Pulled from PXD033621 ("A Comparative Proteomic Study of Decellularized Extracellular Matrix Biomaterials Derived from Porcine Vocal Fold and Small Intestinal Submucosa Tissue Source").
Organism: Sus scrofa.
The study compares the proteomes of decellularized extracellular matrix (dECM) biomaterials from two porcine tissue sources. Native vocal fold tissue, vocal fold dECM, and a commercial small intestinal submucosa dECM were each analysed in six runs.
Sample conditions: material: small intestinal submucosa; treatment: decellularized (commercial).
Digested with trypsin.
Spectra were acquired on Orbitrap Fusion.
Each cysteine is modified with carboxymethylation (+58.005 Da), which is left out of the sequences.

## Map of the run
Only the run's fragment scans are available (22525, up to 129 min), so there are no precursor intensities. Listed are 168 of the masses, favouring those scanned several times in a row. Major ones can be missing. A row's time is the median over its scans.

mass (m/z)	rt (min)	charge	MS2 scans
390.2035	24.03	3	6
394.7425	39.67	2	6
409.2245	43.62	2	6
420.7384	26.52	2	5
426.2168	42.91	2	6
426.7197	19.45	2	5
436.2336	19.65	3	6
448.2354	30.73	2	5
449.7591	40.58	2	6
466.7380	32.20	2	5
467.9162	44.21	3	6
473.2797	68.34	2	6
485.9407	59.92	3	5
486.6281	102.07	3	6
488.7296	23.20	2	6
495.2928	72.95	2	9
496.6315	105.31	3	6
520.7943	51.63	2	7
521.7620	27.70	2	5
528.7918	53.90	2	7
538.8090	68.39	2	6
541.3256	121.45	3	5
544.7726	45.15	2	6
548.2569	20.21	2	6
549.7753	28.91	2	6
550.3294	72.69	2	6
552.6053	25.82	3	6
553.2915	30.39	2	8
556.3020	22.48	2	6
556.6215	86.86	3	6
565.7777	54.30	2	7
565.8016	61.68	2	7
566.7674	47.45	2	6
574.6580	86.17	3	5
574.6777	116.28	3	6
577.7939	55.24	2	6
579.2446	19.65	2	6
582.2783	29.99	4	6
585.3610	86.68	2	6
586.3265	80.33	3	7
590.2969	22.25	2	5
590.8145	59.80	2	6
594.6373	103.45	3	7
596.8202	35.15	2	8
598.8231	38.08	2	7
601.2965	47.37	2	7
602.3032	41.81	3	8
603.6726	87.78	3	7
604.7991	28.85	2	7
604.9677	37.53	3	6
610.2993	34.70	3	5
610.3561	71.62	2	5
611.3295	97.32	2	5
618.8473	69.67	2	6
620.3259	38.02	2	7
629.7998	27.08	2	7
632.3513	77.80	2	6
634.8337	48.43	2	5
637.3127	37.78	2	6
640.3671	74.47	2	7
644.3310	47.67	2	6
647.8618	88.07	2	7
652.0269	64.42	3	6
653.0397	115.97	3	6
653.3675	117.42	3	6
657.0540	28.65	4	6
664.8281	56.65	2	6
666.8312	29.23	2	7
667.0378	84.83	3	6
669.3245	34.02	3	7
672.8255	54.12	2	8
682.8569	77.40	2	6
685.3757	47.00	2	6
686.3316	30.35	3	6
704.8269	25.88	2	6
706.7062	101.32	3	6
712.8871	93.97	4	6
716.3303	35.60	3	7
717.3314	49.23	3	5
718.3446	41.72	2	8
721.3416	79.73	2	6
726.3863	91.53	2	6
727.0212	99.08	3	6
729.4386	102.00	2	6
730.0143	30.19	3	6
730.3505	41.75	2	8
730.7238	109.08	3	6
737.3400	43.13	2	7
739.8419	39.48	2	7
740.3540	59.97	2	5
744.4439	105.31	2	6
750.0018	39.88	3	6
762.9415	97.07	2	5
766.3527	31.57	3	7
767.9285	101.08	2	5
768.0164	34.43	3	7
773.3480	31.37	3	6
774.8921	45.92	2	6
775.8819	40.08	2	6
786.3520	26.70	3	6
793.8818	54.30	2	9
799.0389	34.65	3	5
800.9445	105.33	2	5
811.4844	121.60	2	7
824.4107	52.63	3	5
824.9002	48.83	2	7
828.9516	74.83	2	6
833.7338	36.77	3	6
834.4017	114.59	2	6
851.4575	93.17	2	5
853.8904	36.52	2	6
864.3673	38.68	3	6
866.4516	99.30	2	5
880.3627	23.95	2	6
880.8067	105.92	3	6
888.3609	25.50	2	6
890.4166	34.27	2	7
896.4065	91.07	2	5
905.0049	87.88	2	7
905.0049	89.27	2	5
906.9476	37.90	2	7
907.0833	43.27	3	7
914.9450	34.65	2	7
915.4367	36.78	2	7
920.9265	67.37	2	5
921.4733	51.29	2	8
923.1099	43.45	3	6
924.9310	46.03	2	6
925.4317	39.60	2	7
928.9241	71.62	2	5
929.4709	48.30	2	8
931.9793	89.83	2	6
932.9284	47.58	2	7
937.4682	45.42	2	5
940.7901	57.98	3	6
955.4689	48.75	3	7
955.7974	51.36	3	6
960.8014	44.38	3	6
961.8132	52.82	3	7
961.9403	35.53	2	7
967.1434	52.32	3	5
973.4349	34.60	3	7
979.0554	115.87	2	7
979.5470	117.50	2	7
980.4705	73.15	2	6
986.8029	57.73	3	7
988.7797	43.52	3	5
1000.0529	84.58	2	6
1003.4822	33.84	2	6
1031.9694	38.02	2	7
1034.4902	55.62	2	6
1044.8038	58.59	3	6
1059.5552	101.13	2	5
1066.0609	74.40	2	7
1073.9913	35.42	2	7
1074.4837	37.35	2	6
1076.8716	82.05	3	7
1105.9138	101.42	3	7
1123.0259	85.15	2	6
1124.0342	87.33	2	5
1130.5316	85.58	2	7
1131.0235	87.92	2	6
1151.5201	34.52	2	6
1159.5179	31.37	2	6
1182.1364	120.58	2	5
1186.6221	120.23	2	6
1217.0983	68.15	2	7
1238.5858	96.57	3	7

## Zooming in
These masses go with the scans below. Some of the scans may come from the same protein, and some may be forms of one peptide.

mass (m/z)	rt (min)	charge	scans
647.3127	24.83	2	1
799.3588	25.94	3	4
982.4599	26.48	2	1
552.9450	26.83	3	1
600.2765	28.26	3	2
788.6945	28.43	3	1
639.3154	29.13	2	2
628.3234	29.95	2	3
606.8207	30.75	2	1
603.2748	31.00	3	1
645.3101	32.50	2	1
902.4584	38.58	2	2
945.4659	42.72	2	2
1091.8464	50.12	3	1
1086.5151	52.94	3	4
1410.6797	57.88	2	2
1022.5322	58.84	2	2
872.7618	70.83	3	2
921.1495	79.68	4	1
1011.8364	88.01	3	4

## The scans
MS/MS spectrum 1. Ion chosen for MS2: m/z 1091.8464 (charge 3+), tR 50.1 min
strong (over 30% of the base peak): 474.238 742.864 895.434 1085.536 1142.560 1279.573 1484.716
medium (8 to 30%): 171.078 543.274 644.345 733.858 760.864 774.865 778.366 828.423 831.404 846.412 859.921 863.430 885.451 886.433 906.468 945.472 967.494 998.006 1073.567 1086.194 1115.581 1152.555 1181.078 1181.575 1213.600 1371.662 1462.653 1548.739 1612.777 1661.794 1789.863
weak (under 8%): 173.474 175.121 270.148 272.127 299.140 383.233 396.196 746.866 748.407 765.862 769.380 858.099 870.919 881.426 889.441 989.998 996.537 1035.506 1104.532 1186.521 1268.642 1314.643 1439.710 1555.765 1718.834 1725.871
Interpretation: GPSGPP[Oxidation]GP[Oxidation]DGNKGEP[Oxidation]GVLGAP[Oxidation]GTAGP[Oxidation]SGPSGLP[Oxidation]GER [long shot, 30%]; or something unlisted [likely, 70%]
Protein: Collagen type I alpha 2 chain (COL1A2, A0A8W4FM91), if the peptide is right
Fragment annotation:
175.121 → y1
474.238 → y4
644.345 → y6
828.423 → y8
885.451 → y9
1085.536 → y11
543.274 → y11^2
1142.560 → y12
1213.600 → y13
1314.643 → y14
1371.662 → y15
1484.716 → y16
742.864 → y16^2
1555.765 → y17
1612.777 → y18
1725.871 → y19
863.430 → y19^2
998.006 → y22^2
1439.710 → y31^2
299.140 → b4
396.196 → b5
1279.573 → b14
774.865 → b17^2
1661.794 → b18
831.404 → b18^2
1718.834 → b19
859.921 → b19^2
1789.863 → b20
895.434 → b20^2
733.858 → y16-H2O^2
769.380 → y17-H2O^2
765.862 → b17-H2O^2
886.433 → b20-H2O^2
1086.194 → p-NH3^3
171.078 → int. P[Oxidation]G
270.148 → int. P[Oxidation]GV
272.127 → int. P[Oxidation]GT
383.233 → int. P[Oxidation]GVL

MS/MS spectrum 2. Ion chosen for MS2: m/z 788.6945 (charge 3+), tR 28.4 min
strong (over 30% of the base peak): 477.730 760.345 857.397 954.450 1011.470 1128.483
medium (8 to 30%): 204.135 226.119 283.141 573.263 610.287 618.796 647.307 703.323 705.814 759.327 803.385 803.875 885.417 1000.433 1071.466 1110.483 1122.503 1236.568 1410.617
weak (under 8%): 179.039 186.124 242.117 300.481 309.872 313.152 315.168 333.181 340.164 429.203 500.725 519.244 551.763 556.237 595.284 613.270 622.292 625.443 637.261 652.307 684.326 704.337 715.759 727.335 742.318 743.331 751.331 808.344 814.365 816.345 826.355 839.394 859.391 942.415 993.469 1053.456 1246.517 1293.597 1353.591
Interpretation: GESGNKGEP[Oxidation]GAAGPQGPPGPSGEEGK [likely, 70%]; or something unlisted [long shot, 30%]
Protein: Collagen type I alpha 2 chain (COL1A2, A0A8W4FM91), if the peptide is right
Fragment annotation:
204.135 → y2
333.181 → y3
519.244 → y5
703.323 → y7
760.345 → y8
857.397 → y9
429.203 → y9^2
954.450 → y10
477.730 → y10^2
1011.470 → y11
1236.568 → y13
618.796 → y13^2
1293.597 → y14
647.307 → y14^2
803.385 → y18^2
573.263 → b6
759.327 → b8
1000.433 → b11
500.725 → b11^2
1071.466 → b12
1128.483 → b13
613.270 → b14^2
1353.591 → b15
1410.617 → b16
705.814 → b16^2
186.124 → y2-H2O
315.168 → y3-H2O
743.331 → y8-NH3
839.394 → y9-H2O
993.469 → y11-H2O
1122.503 → y12-NH3
610.287 → y13-NH3^2
859.391 → y19-NH3^2
556.237 → b6-NH3
1053.456 → b12-H2O
1110.483 → b13-H2O
226.119 → int. PQ
283.141 → int. GPQ
313.152 → int. P[Oxidation]GAA

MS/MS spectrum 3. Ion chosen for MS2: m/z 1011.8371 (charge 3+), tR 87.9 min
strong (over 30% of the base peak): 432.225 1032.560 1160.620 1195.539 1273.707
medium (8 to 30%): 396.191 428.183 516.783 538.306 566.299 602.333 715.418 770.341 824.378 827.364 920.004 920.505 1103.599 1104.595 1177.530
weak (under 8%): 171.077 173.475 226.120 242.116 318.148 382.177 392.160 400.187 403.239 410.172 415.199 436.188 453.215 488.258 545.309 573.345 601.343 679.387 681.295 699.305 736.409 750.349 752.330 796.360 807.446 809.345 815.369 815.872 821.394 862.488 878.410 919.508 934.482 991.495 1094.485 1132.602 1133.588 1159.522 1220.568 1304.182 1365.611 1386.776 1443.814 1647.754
Interpretation: GPSGEP[Oxidation]GTAGPP[Oxidation]GTP[Oxidation]GPQGILGAP[Oxidation]GFLGLP[Oxidation]GSR [likely, 70%]; or something unlisted [long shot, 30%]
Protein: Collagen type I alpha 2 chain (COL1A2, A0A8W4FM91), if the peptide is right
Fragment annotation:
432.225 → y4
545.309 → y5
602.333 → y6
715.418 → y7
862.488 → y8
919.508 → y9
1032.560 → y10
516.783 → y10^2
1103.599 → y11
1160.620 → y12
1273.707 → y13
1443.814 → y15
920.004 → y19^2
1132.602 → y24^2
242.116 → b3
428.183 → b5
699.305 → b8
770.341 → b9
827.364 → b10
1094.485 → b13
1195.539 → b14
1365.611 → b16
1647.754 → b19
415.199 → y4-NH3
410.172 → b5-H2O
681.295 → b8-H2O
752.330 → b9-H2O
809.345 → b10-H2O
1177.530 → b14-H2O
400.187 → a5
171.077 → int. P[Oxidation]G
226.120 → int. PQ
318.148 → int. P[Oxidation]GF
396.191 → int. P[Oxidation]GPQ
453.215 → int. P[Oxidation]GPQG
488.258 → int. P[Oxidation]GFLG
566.299 → int. P[Oxidation]GPQGI
601.343 → int. P[Oxidation]GFLGL
920.505 → y19^2 iso1

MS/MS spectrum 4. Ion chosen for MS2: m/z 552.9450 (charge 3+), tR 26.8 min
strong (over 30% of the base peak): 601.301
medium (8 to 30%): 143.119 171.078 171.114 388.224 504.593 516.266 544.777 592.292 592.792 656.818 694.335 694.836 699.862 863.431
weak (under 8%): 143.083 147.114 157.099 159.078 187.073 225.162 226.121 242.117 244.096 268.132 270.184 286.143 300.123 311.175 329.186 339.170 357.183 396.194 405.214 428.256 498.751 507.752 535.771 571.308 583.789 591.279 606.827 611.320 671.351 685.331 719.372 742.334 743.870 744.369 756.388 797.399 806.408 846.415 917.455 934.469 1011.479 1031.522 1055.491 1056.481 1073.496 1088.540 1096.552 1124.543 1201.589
Interpretation: GLVGEP[Oxidation]GPAGSKGESGNK [very likely, 90%]
Protein: Collagen type I alpha 2 chain (COL1A2, A0A8W4FM91)
Fragment annotation:
147.114 → y1
405.214 → y4
591.279 → y6
719.372 → y7
806.408 → y8
863.431 → y9
934.469 → y10
1031.522 → y11
516.266 → y11^2
1088.540 → y12
544.777 → y12^2
1201.589 → y13
601.301 → y13^2
694.335 → y15^2
743.870 → y16^2
171.114 → b2
270.184 → b3
846.415 → y9-NH3
507.752 → y11-NH3^2
535.771 → y12-H2O^2
592.292 → y13-H2O^2
592.792 → y13-NH3^2
656.818 → y14-H2O^2
685.331 → y15-H2O^2
143.119 → a2
143.083 → int. P[Oxidation]G-CO
157.099 → int. VG
159.078 → int. GE-CO
171.078 → int. P[Oxidation]G
187.073 → int. GE
226.121 → int. GPA
268.132 → int. P[Oxidation]GP
286.143 → int. VGE
300.123 → int. GEP[Oxidation]
339.170 → int. P[Oxidation]GPA
396.194 → int. P[Oxidation]GPAG
694.836 → y15^2 iso1
744.369 → y16^2 iso1

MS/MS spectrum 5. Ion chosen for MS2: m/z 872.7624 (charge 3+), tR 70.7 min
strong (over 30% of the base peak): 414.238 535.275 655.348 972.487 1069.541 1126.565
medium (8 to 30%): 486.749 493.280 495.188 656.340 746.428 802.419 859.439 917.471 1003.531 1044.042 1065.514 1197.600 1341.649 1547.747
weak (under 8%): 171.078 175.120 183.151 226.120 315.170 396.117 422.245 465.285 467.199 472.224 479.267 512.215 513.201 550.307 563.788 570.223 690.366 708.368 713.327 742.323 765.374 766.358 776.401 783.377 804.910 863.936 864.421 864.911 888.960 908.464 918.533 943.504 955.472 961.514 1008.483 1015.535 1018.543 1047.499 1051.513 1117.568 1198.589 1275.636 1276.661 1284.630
Interpretation: GNDGSVGPVGPAGPIGSAGPP[Oxidation]GFP[Oxidation]GAP[Oxidation]GPK [likely, 70%]; or something unlisted [long shot, 30%]
Protein: Collagen type I alpha 2 chain (COL1A2, A0A8W4FM91), if the peptide is right
Fragment annotation:
414.238 → y4
655.348 → y7
802.419 → y8
859.439 → y9
972.487 → y10
486.749 → y10^2
1069.541 → y11
535.275 → y11^2
1126.565 → y12
563.788 → y12^2
1197.600 → y13
1284.630 → y14
1341.649 → y15
776.401 → y17^2
804.910 → y18^2
888.960 → y20^2
917.471 → y21^2
1015.535 → y23^2
1044.042 → y24^2
783.377 → b9
1008.483 → b12
1065.514 → b13
1275.636 → b15
1547.747 → b19
955.472 → y10-NH3
908.464 → y21-H2O^2
512.215 → b6-H2O
513.201 → b6-NH3
570.223 → b7-NH3
1047.499 → b13-H2O
171.078 → int. P[Oxidation]G
226.120 → int. GPA
422.245 → int. PVGPA
479.267 → int. PVGPAG
493.280 → int. PAGPIG

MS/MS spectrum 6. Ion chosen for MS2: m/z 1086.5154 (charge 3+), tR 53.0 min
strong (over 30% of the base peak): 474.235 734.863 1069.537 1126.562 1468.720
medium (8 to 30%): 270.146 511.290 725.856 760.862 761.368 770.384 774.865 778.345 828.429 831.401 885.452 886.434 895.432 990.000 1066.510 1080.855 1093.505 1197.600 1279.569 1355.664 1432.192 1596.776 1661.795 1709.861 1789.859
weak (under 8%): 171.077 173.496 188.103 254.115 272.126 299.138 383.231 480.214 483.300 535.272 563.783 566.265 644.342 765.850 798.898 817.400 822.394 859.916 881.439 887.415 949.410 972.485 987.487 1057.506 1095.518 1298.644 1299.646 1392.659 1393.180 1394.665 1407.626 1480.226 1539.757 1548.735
Interpretation: GPSGPP[Oxidation]GP[Oxidation]DGNKGEP[Oxidation]GVLGAP[Oxidation]GTAGPSGPSGLP[Oxidation]GER [toss-up, 60%]; or GPSGP[Oxidation]P[Oxidation]GPDGNKGEP[Oxidation]GVLGAP[Oxidation]GTAGPSGPSGLP[Oxidation]GER [long shot, 10%]; or something unlisted [long shot, 30%]
Protein: Collagen type I alpha 2 chain (COL1A2, A0A8W4FM91), if the peptide is right
Fragment annotation (first sequence):
474.235 → y4
644.342 → y6
828.429 → y8
885.452 → y9
972.485 → y10
1069.537 → y11
535.272 → y11^2
1126.562 → y12
563.783 → y12^2
1197.600 → y13
1298.644 → y14
1355.664 → y15
1468.720 → y16
734.863 → y16^2
1539.757 → y17
770.384 → y17^2
1596.776 → y18
798.898 → y18^2
1709.861 → y19
990.000 → y22^2
1480.226 → y32^2
299.138 → b4
566.265 → b7
1093.505 → b12
1279.569 → b14
774.865 → b17^2
1661.795 → b18
831.401 → b18^2
859.916 → b19^2
1789.859 → b20
895.432 → b20^2
1066.510 → b24^2
1392.659 → b32^2
725.856 → y16-H2O^2
761.368 → y17-H2O^2
765.850 → b17-H2O^2
822.394 → b18-H2O^2
886.434 → b20-H2O^2
1057.506 → b24-H2O^2
1080.855 → p-NH3^3
171.077 → int. P[Oxidation]G
254.115 → int. P[Oxidation]GT-H2O
270.146 → int. P[Oxidation]GV
272.126 → int. P[Oxidation]GT
383.231 → int. P[Oxidation]GVL
511.290 → int. P[Oxidation]GVLGA
1299.646 → y14 iso1

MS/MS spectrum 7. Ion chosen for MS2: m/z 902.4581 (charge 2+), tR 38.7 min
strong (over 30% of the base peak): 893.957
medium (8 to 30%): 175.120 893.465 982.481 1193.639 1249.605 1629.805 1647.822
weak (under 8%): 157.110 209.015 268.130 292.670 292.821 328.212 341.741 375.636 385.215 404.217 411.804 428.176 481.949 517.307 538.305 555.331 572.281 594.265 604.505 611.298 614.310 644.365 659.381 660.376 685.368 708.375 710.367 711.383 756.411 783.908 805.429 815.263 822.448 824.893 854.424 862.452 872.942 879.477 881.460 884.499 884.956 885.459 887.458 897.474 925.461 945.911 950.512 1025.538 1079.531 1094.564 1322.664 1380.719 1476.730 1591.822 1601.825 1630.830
Interpretation: RGPNGEVGSAGPP[Oxidation]GPP[Oxidation]GLR [likely, 70%]; or something unlisted [long shot, 30%]
Protein: Collagen type I alpha 2 chain (COL1A2, A0A8W4FM91), if the peptide is right
Fragment annotation:
175.120 → y1
555.331 → y5
822.448 → y8
879.477 → y9
950.512 → y10
1094.564 → y12
1193.639 → y13
1322.664 → y14
1647.822 → y18
611.298 → b6
710.367 → b7
854.424 → b9
925.461 → b10
982.481 → b11
1079.531 → b12
1249.605 → b14
1629.805 → b18
157.110 → y1-H2O
538.305 → y5-NH3
708.375 → y7-NH3
805.429 → y8-NH3
862.452 → y9-NH3
1476.730 → y16-NH3
594.265 → b6-NH3
1601.825 → a18
893.465 → p-H2O^2
893.957 → p-NH3^2
268.130 → int. GPP[Oxidation]

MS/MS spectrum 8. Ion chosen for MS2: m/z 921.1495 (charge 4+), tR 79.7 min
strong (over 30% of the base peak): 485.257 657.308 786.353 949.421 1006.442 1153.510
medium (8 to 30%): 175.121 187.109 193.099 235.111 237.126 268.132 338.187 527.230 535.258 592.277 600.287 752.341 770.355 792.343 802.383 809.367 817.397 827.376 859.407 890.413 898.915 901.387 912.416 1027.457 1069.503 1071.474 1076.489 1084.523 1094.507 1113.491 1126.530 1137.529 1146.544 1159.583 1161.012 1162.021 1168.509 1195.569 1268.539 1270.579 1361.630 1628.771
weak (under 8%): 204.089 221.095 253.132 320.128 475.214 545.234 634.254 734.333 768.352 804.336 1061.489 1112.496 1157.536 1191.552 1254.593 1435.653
Interpretation: GSQGSQGPAGP[Oxidation]PGPP[Oxidation]GPP[Oxidation]GPPGP[Oxidation]SGGGYDFGYEGDFYR [long shot, 15%]; or GSQGSQGPAGPP[Oxidation]GPP[Oxidation]GP[Oxidation]PGPPGP[Oxidation]SGGGYDFGYEGDFYR [long shot, 5%]; or GSQGSQGPAGP[Oxidation]PGPP[Oxidation]GP[Oxidation]PGPP[Oxidation]GPSGGGYDFGYEGDFYR [long shot, 5%]; or something unlisted [likely, 75%]
Protein: Collagen type I alpha 2 chain (COL1A2, A0A8W4FM91), if the peptide is right
Fragment annotation (first sequence):
175.121 → y1
338.187 → y2
485.257 → y3
600.287 → y4
657.308 → y5
786.353 → y6
949.421 → y7
475.214 → y7^2
1006.442 → y8
1153.510 → y9
1268.539 → y10
1027.457 → y19^2
1161.012 → y22^2
545.234 → b6
770.355 → b9
827.376 → b10
1094.507 → b13
1191.552 → b14
1361.630 → b16
527.230 → b6-H2O
752.341 → b9-H2O
809.367 → b10-H2O
1076.489 → b13-H2O
193.099 → int. GY-CO
221.095 → int. GY
268.132 → int. GP[Oxidation]P
320.128 → int. DFG
535.258 → int. P[Oxidation]PGPP[Oxidation]G

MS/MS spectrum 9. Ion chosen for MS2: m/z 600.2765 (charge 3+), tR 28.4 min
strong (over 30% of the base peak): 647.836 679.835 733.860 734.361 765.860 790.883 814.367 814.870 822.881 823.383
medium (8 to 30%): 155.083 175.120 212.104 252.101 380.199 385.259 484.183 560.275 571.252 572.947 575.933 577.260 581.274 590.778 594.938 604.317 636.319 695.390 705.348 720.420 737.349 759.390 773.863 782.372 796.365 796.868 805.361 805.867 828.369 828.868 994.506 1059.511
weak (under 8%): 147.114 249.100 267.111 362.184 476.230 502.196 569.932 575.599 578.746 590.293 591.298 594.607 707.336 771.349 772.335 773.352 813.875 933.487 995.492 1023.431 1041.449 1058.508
Interpretation: GPNGDSGRP[Oxidation]GEP[Oxidation]GLM[Oxidation]GPR [toss-up, 60%]; or GPNGDSGRP[Oxidation]GEP[Oxidation]GLMGP[Oxidation]R [long shot, 10%]; or something unlisted [long shot, 30%]
Protein: Collagen type I alpha 2 chain (COL1A2, A0A8W4FM91), if the peptide is right
Fragment annotation (first sequence):
175.120 → y1
476.230 → y4
759.390 → y7
380.199 → y7^2
1058.508 → y10
636.319 → y12^2
679.835 → y13^2
737.349 → y14^2
765.860 → y15^2
822.881 → y16^2
581.274 → y17^3
155.083 → b2
695.390 → y7-CH4SO
994.506 → y10-CH4SO
604.317 → y12-CH4SO^2
647.836 → y13-CH4SO^2
705.348 → y14-CH4SO^2
733.860 → y15-CH4SO^2
790.883 → y16-CH4SO^2
813.875 → y16-H2O^2
814.367 → y16-NH3^2
252.101 → b3-NH3
1023.431 → b11-NH3
594.607 → p-NH3^3
594.938 → p-NH3^3 iso1
734.361 → y15-CH4SO^2 iso1
814.870 → y16-NH3^2 iso1
823.383 → y16^2 iso1
1059.511 → y10 iso1

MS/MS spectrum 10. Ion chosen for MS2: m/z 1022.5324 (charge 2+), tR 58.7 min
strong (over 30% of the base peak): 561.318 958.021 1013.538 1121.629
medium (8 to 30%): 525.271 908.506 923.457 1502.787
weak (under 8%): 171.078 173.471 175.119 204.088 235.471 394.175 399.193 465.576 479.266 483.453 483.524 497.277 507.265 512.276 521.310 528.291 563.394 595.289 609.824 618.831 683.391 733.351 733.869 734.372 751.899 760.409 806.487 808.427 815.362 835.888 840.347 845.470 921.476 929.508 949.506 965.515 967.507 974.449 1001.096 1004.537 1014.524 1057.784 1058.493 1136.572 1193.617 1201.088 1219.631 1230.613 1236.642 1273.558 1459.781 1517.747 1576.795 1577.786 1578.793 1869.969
Interpretation: EGPAGLP[Oxidation]GIDGRP[Oxidation]GPIGPAGAR [long shot, 35%]; or something unlisted [likely, 65%]
Protein: Collagen type I alpha 2 chain (COL1A2, A0A8W4FM91), if the peptide is right
Fragment annotation:
175.119 → y1
528.291 → y6
908.506 → y10
1121.629 → y12
561.318 → y12^2
1236.642 → y13
618.831 → y13^2
760.409 → y16^2
845.470 → y18^2
929.508 → y20^2
958.021 → y21^2
525.271 → b6
808.427 → b9
923.457 → b10
1136.572 → b12
1869.969 → b21
1219.631 → y13-NH3
609.824 → y13-H2O^2
1502.787 → y16-NH3
751.899 → y16-NH3^2
949.506 → y21-NH3^2
394.175 → b5-H2O
507.265 → b6-H2O
497.277 → a6
1013.538 → p-H2O^2
171.078 → int. P[Oxidation]G
399.193 → int. P[Oxidation]GID

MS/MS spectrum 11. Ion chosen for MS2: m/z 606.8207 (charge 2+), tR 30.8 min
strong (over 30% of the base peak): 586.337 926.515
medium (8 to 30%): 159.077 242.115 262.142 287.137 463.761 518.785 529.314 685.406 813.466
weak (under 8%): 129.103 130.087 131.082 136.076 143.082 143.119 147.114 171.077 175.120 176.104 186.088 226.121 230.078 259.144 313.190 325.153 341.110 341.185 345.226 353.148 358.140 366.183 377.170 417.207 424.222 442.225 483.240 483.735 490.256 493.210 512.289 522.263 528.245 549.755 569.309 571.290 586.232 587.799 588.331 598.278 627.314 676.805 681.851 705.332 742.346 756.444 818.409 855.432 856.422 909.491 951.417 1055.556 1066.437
Interpretation: TGQP[Oxidation]GAVGP[Oxidation]AGIR [likely, 75%]; or something unlisted [long shot, 25%]
Protein: Collagen type I alpha 2 chain (COL1A2, A0A8W4FM91), if the peptide is right
Fragment annotation:
175.120 → y1
345.226 → y3
529.314 → y5
586.337 → y6
685.406 → y7
756.444 → y8
813.466 → y9
926.515 → y10
463.761 → y10^2
159.077 → b2
287.137 → b3
528.245 → b6
627.314 → b7
512.289 → y5-NH3
569.309 → y6-NH3
909.491 → y10-NH3
131.082 → a2
259.144 → a3
143.082 → int. P[Oxidation]G-CO
171.077 → int. P[Oxidation]G
186.088 → int. GQ
242.115 → int. QP[Oxidation]
341.185 → int. P[Oxidation]GAV

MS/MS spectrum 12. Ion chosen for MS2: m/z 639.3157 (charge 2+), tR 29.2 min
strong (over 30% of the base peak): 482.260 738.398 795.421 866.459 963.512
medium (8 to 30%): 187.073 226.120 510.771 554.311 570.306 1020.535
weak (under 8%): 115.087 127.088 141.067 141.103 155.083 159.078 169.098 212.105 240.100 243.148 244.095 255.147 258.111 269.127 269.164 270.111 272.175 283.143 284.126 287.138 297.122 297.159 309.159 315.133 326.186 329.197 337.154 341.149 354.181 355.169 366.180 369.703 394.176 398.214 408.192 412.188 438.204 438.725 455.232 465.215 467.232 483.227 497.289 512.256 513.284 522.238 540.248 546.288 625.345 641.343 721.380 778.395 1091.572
Interpretation: GEAGPAGPAGP[Oxidation]AGPR [toss-up, 50%]; or GEAGPAGP[Oxidation]AGPAGPR [long shot, 20%]; or something unlisted [long shot, 30%]
Protein: Collagen type I alpha 2 chain (COL1A2, A0A8W4FM91), if the peptide is right
Fragment annotation (first sequence):
272.175 → y2
329.197 → y3
513.284 → y5
570.306 → y6
641.343 → y7
738.398 → y8
369.703 → y8^2
795.421 → y9
398.214 → y9^2
866.459 → y10
963.512 → y11
482.260 → y11^2
1020.535 → y12
510.771 → y12^2
1091.572 → y13
546.288 → y13^2
187.073 → b2
258.111 → b3
315.133 → b4
412.188 → b5
483.227 → b6
540.248 → b7
255.147 → y2-NH3
778.395 → y9-NH3
240.100 → b3-H2O
297.122 → b4-H2O
394.176 → b5-H2O
465.215 → b6-H2O
522.238 → b7-H2O
159.078 → a2
287.138 → a4
455.232 → a6
512.256 → a7
127.088 → int. GP-CO
141.103 → int. PA-CO
155.083 → int. GP
169.098 → int. PA
226.120 → int. AGP
283.143 → int. GPAG
297.159 → int. AGPA
355.169 → int. EAGP
467.232 → int. PAGP[Oxidation]AG

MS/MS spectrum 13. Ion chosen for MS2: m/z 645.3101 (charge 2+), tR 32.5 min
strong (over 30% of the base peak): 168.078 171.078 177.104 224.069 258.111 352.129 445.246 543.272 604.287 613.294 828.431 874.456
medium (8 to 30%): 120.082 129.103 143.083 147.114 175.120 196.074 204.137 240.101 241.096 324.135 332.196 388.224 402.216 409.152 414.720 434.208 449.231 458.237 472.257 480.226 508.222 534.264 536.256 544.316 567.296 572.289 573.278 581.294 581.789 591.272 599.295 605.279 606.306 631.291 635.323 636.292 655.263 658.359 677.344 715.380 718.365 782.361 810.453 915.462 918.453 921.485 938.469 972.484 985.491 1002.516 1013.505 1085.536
Interpretation: GFP[Oxidation]GSP[Oxidation]GNVGP[Oxidation]AGK [likely, 75%]; or something unlisted [long shot, 25%]
Protein: Collagen type I alpha 2 chain (COL1A2, A0A8W4FM91), if the peptide is right
Fragment annotation:
147.114 → y1
204.137 → y2
388.224 → y4
445.246 → y5
544.316 → y6
658.359 → y7
715.380 → y8
828.431 → y9
414.720 → y9^2
915.462 → y10
458.237 → y10^2
972.484 → y11
1085.536 → y12
543.272 → y12^2
129.103 → y1-H2O
449.231 → y10-H2O^2
534.264 → y12-H2O^2
177.104 → a2
240.101 → int. P[Oxidation]GS-H2O
258.111 → int. P[Oxidation]GS
120.082 → imm F

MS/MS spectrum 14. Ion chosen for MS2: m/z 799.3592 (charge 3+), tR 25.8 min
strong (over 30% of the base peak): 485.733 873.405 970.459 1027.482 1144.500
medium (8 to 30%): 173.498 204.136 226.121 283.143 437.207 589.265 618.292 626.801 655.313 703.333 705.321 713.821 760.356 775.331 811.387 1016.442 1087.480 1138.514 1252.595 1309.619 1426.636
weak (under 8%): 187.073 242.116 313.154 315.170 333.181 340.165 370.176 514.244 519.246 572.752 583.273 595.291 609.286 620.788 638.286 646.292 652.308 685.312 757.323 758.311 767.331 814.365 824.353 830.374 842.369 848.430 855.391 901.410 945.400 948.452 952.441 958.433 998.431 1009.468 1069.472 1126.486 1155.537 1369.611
Interpretation: no peptide assigned

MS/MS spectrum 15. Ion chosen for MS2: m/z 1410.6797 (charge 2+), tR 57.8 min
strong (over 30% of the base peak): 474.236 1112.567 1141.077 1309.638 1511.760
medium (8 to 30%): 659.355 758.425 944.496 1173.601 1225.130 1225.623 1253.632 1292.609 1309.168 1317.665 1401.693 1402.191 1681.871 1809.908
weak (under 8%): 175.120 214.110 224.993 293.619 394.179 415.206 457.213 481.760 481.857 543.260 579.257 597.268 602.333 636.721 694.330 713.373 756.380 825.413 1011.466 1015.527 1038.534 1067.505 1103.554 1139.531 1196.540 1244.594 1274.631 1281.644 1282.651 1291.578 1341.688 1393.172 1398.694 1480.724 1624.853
Interpretation: GEQGPAGPP[Oxidation]GFQGLP[Oxidation]GPAGTAGEVGKP[Oxidation]GER [likely, 75%]; or something unlisted [long shot, 25%]
Protein: Collagen type I alpha 2 chain (COL1A2, A0A8W4FM91), if the peptide is right
Fragment annotation:
175.120 → y1
474.236 → y4
602.333 → y5
659.355 → y6
758.425 → y7
944.496 → y9
1015.527 → y10
1173.601 → y12
1341.688 → y14
1398.694 → y15
1511.760 → y16
756.380 → y16^2
1624.853 → y17
1681.871 → y18
1809.908 → y19
1112.567 → y23^2
1141.077 → y24^2
1225.130 → y26^2
1253.632 → y27^2
1317.665 → y28^2
597.268 → b7
694.330 → b8
1011.466 → b11
1139.531 → b12
1196.540 → b13
1309.638 → b14
457.213 → y4-NH3
1103.554 → y23-H2O^2
1309.168 → y28-NH3^2
579.257 → b7-H2O
1292.609 → b14-NH3
1281.644 → a14
1401.693 → p-H2O^2
1402.191 → p-NH3^2
415.206 → int. PP[Oxidation]GF
543.260 → int. PP[Oxidation]GFQ
1225.623 → y26^2 iso1
1282.651 → a14 iso1

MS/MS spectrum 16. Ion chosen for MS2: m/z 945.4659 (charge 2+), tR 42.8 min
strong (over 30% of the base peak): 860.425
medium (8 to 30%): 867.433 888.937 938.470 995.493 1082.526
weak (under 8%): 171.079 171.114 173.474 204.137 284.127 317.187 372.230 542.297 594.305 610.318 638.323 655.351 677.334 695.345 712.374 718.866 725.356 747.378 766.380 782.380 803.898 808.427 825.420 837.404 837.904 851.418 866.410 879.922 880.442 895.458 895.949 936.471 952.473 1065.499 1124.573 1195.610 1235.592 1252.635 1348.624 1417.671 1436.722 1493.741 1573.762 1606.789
Interpretation: IGP[Oxidation]P[Oxidation]GPSGISGP[Oxidation]P[Oxidation]GP[Oxidation]P[Oxidation]GPAGK [likely, 75%]; or something unlisted [long shot, 25%]
Protein: Collagen type I alpha 2 chain (COL1A2, A0A8W4FM91), if the peptide is right
Fragment annotation:
204.137 → y2
372.230 → y4
542.297 → y6
655.351 → y7
712.374 → y8
825.420 → y9
938.470 → y10
995.493 → y11
1082.526 → y12
1195.610 → y13
1252.635 → y14
1436.722 → y16
718.866 → y16^2
1493.741 → y17
747.378 → y17^2
1606.789 → y18
803.898 → y18^2
860.425 → y19^2
888.937 → y20^2
171.114 → b2
638.323 → b7
695.345 → b8
808.427 → b9
895.458 → b10
1065.499 → y12-NH3
851.418 → y19-H2O^2
879.922 → y20-H2O^2
677.334 → b8-H2O
936.471 → p-H2O^2
171.079 → int. GP[Oxidation]
284.127 → int. GP[Oxidation]P[Oxidation]

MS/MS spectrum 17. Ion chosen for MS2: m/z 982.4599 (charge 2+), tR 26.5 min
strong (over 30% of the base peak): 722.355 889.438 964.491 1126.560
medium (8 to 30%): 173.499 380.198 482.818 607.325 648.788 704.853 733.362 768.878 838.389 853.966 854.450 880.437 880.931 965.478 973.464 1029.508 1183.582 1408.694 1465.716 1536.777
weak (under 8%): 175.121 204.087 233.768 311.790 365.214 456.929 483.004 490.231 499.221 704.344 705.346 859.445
Interpretation: GEP[Oxidation]GAAGPQGPP[Oxidation]GPSGEEGKR [long shot, 35%]; or something unlisted [likely, 65%]
Protein: Collagen type I alpha 2 chain (COL1A2, A0A8W4FM91), if the peptide is right
Fragment annotation:
175.121 → y1
1029.508 → y10
1126.560 → y11
1183.582 → y12
1408.694 → y14
704.853 → y14^2
1465.716 → y15
733.362 → y15^2
768.878 → y16^2
889.438 → y19^2
499.221 → b6
880.437 → y19-H2O^2
973.464 → p-H2O^2
380.198 → int. PQGP

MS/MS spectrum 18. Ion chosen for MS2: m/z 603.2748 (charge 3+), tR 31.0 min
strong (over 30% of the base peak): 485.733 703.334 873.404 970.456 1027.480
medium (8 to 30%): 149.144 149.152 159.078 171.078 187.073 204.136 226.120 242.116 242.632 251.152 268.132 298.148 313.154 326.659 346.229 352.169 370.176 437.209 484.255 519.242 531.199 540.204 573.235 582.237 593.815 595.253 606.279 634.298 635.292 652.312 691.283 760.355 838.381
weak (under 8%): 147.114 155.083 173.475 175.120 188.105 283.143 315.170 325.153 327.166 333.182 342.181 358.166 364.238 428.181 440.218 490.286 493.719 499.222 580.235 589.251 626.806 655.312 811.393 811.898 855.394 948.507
Interpretation: GEP[Oxidation]GAAGPQGPP[Oxidation]GPSGEEGK [likely, 70%]; or something unlisted [long shot, 30%]
Protein: Collagen type I alpha 2 chain (COL1A2, A0A8W4FM91), if the peptide is right
Fragment annotation:
147.114 → y1
204.136 → y2
333.182 → y3
519.242 → y5
606.279 → y6
703.334 → y7
352.169 → y7^2
760.355 → y8
873.404 → y9
437.209 → y9^2
970.456 → y10
485.733 → y10^2
1027.480 → y11
626.806 → y13^2
655.312 → y14^2
811.393 → y18^2
187.073 → b2
428.181 → b5
499.222 → b6
838.381 → b10
315.170 → y3-H2O
589.251 → y6-NH3
855.394 → y9-H2O
635.292 → b8-H2O
159.078 → a2
155.083 → int. GP
171.078 → int. P[Oxidation]G
226.120 → int. PQ
242.116 → int. P[Oxidation]GA
268.132 → int. GPP[Oxidation]
283.143 → int. GPQ
313.154 → int. P[Oxidation]GAA
325.153 → int. GPP[Oxidation]G
370.176 → int. P[Oxidation]GAAG
811.898 → y18^2 iso1

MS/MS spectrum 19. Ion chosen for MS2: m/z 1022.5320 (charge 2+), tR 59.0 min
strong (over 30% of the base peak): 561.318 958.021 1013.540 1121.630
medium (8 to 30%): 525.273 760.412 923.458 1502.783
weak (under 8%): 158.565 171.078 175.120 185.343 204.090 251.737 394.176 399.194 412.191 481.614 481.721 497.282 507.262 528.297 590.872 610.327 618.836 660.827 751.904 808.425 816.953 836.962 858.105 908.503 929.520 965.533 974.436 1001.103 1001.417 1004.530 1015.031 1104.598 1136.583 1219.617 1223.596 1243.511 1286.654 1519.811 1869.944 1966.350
Interpretation: EGPAGLP[Oxidation]GIDGRP[Oxidation]GPIGPAGAR [long shot, 35%]; or something unlisted [likely, 65%]
Protein: Collagen type I alpha 2 chain (COL1A2, A0A8W4FM91), if the peptide is right
Fragment annotation:
175.120 → y1
528.297 → y6
908.503 → y10
1121.630 → y12
561.318 → y12^2
618.836 → y13^2
1519.811 → y16
760.412 → y16^2
816.953 → y17^2
929.520 → y20^2
958.021 → y21^2
412.191 → b5
525.273 → b6
808.425 → b9
923.458 → b10
1136.583 → b12
1104.598 → y12-NH3
610.327 → y13-NH3^2
1502.783 → y16-NH3
751.904 → y16-NH3^2
394.176 → b5-H2O
507.262 → b6-H2O
1013.540 → p-H2O^2
171.078 → int. P[Oxidation]G
399.194 → int. P[Oxidation]GID

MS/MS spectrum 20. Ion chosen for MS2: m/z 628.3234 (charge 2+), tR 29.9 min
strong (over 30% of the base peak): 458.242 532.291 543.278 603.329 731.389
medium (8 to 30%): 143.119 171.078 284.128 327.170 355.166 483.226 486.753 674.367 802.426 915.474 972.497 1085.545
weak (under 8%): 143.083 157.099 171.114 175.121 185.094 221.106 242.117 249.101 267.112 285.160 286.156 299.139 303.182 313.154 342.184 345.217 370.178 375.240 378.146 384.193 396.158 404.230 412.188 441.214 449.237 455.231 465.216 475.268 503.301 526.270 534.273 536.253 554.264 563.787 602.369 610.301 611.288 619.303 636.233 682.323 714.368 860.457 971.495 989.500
Interpretation: GIP[Oxidation]GP[Oxidation]AGAAGATGAR [very likely, 90%]
Protein: Collagen type I alpha 2 chain (COL1A2, A0A8W4FM91)
Fragment annotation:
175.121 → y1
303.182 → y3
404.230 → y4
475.268 → y5
532.291 → y6
603.329 → y7
674.367 → y8
731.389 → y9
802.426 → y10
915.474 → y11
458.242 → y11^2
972.497 → y12
486.753 → y12^2
1085.545 → y13
543.278 → y13^2
171.114 → b2
286.156 → y3-NH3
714.368 → y9-NH3
449.237 → y11-H2O^2
534.273 → y13-H2O^2
143.119 → a2
143.083 → int. AA
157.099 → int. P[Oxidation]A-CO
171.078 → int. P[Oxidation]G
185.094 → int. P[Oxidation]A
242.117 → int. GP[Oxidation]A
284.128 → int. P[Oxidation]GP[Oxidation]
299.139 → int. GP[Oxidation]AG
313.154 → int. P[Oxidation]AGA
355.166 → int. P[Oxidation]GP[Oxidation]A
384.193 → int. P[Oxidation]AGAA
412.188 → int. P[Oxidation]GP[Oxidation]AG
441.214 → int. P[Oxidation]AGAAG
483.226 → int. P[Oxidation]GP[Oxidation]AGA

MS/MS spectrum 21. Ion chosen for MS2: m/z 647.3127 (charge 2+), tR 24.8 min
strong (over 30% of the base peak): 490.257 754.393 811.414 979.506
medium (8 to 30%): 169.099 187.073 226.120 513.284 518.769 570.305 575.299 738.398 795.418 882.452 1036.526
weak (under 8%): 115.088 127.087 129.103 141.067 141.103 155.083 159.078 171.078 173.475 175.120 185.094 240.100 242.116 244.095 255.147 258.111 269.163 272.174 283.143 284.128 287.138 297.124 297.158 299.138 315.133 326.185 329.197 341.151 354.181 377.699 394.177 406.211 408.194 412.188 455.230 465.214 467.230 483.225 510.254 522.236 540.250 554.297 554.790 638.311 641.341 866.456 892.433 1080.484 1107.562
Interpretation: GEAGPAGP[Oxidation]AGP[Oxidation]AGPR [likely, 75%]; or something unlisted [long shot, 25%]
Protein: Collagen type I alpha 2 chain (COL1A2, A0A8W4FM91), if the peptide is right
Fragment annotation:
175.120 → y1
272.174 → y2
329.197 → y3
513.284 → y5
570.305 → y6
641.341 → y7
754.393 → y8
377.699 → y8^2
811.414 → y9
406.211 → y9^2
882.452 → y10
979.506 → y11
490.257 → y11^2
1036.526 → y12
518.769 → y12^2
1107.562 → y13
187.073 → b2
258.111 → b3
315.133 → b4
412.188 → b5
483.225 → b6
540.250 → b7
255.147 → y2-NH3
510.254 → y12-NH3^2
240.100 → b3-H2O
297.124 → b4-H2O
394.177 → b5-H2O
465.214 → b6-H2O
522.236 → b7-H2O
159.078 → a2
287.138 → a4
455.230 → a6
638.311 → p-H2O^2
127.087 → int. GP-CO
141.103 → int. PA-CO
155.083 → int. GP
169.099 → int. PA
171.078 → int. GP[Oxidation]
185.094 → int. P[Oxidation]A
226.120 → int. AGP
242.116 → int. AGP[Oxidation]
283.143 → int. GPAG
297.158 → int. AGPA
299.138 → int. GP[Oxidation]AG
467.230 → int. PAGP[Oxidation]AG

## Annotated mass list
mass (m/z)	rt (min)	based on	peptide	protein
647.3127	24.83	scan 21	GEAGPAGP[Oxidation]AGP[Oxidation]AGPR (uncertain)	COL1A2, if the peptide is right
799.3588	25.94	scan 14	unassigned	-
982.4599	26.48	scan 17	GEP[Oxidation]GAAGPQGPP[Oxidation]GPSGEEGKR (only a guess)	COL1A2, if the peptide is right
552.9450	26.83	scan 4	GLVGEP[Oxidation]GPAGSKGESGNK	COL1A2
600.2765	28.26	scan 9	GPNGDSGRP[Oxidation]GEP[Oxidation]GLM[Oxidation]GPR (uncertain)	COL1A2, if the peptide is right
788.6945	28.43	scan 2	GESGNKGEP[Oxidation]GAAGPQGPPGPSGEEGK (uncertain)	COL1A2, if the peptide is right
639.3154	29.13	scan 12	GEAGPAGPAGP[Oxidation]AGPR (uncertain)	COL1A2, if the peptide is right
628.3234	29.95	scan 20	GIP[Oxidation]GP[Oxidation]AGAAGATGAR	COL1A2
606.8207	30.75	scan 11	TGQP[Oxidation]GAVGP[Oxidation]AGIR (uncertain)	COL1A2, if the peptide is right
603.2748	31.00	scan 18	GEP[Oxidation]GAAGPQGPP[Oxidation]GPSGEEGK (uncertain)	COL1A2, if the peptide is right
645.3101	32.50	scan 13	GFP[Oxidation]GSP[Oxidation]GNVGP[Oxidation]AGK (uncertain)	COL1A2, if the peptide is right
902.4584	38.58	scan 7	RGPNGEVGSAGPP[Oxidation]GPP[Oxidation]GLR (uncertain)	COL1A2, if the peptide is right
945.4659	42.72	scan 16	IGP[Oxidation]P[Oxidation]GPSGISGP[Oxidation]P[Oxidation]GP[Oxidation]P[Oxidation]GPAGK (uncertain)	COL1A2, if the peptide is right
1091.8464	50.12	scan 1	GPSGPP[Oxidation]GP[Oxidation]DGNKGEP[Oxidation]GVLGAP[Oxidation]GTAGP[Oxidation]SGPSGLP[Oxidation]GER (only a guess)	COL1A2, if the peptide is right
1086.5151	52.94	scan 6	GPSGPP[Oxidation]GP[Oxidation]DGNKGEP[Oxidation]GVLGAP[Oxidation]GTAGPSGPSGLP[Oxidation]GER (uncertain)	COL1A2, if the peptide is right
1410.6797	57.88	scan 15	GEQGPAGPP[Oxidation]GFQGLP[Oxidation]GPAGTAGEVGKP[Oxidation]GER (uncertain)	COL1A2, if the peptide is right
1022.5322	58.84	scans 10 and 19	EGPAGLP[Oxidation]GIDGRP[Oxidation]GPIGPAGAR (only a guess)	COL1A2, if the peptide is right
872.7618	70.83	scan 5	GNDGSVGPVGPAGPIGSAGPP[Oxidation]GFP[Oxidation]GAP[Oxidation]GPK (uncertain)	COL1A2, if the peptide is right
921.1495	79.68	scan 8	GSQGSQGPAGP[Oxidation]PGPP[Oxidation]GPP[Oxidation]GPPGP[Oxidation]SGGGYDFGYEGDFYR (only a guess)	COL1A2, if the peptide is right
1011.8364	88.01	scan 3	GPSGEP[Oxidation]GTAGPP[Oxidation]GTP[Oxidation]GPQGILGAP[Oxidation]GFLGLP[Oxidation]GSR (uncertain)	COL1A2, if the peptide is right

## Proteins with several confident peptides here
- Scans 4 and 20: 2 peptides of Collagen type I alpha 2 chain (COL1A2, A0A8W4FM91). These scans cover residues 330-362 of its 1367 residues. Scans 1, 2, 3, 5, 6, 7, 8, 9, 10, 11, 12, 13, 15, 16, 17, 18, 19 and 21 may belong here too.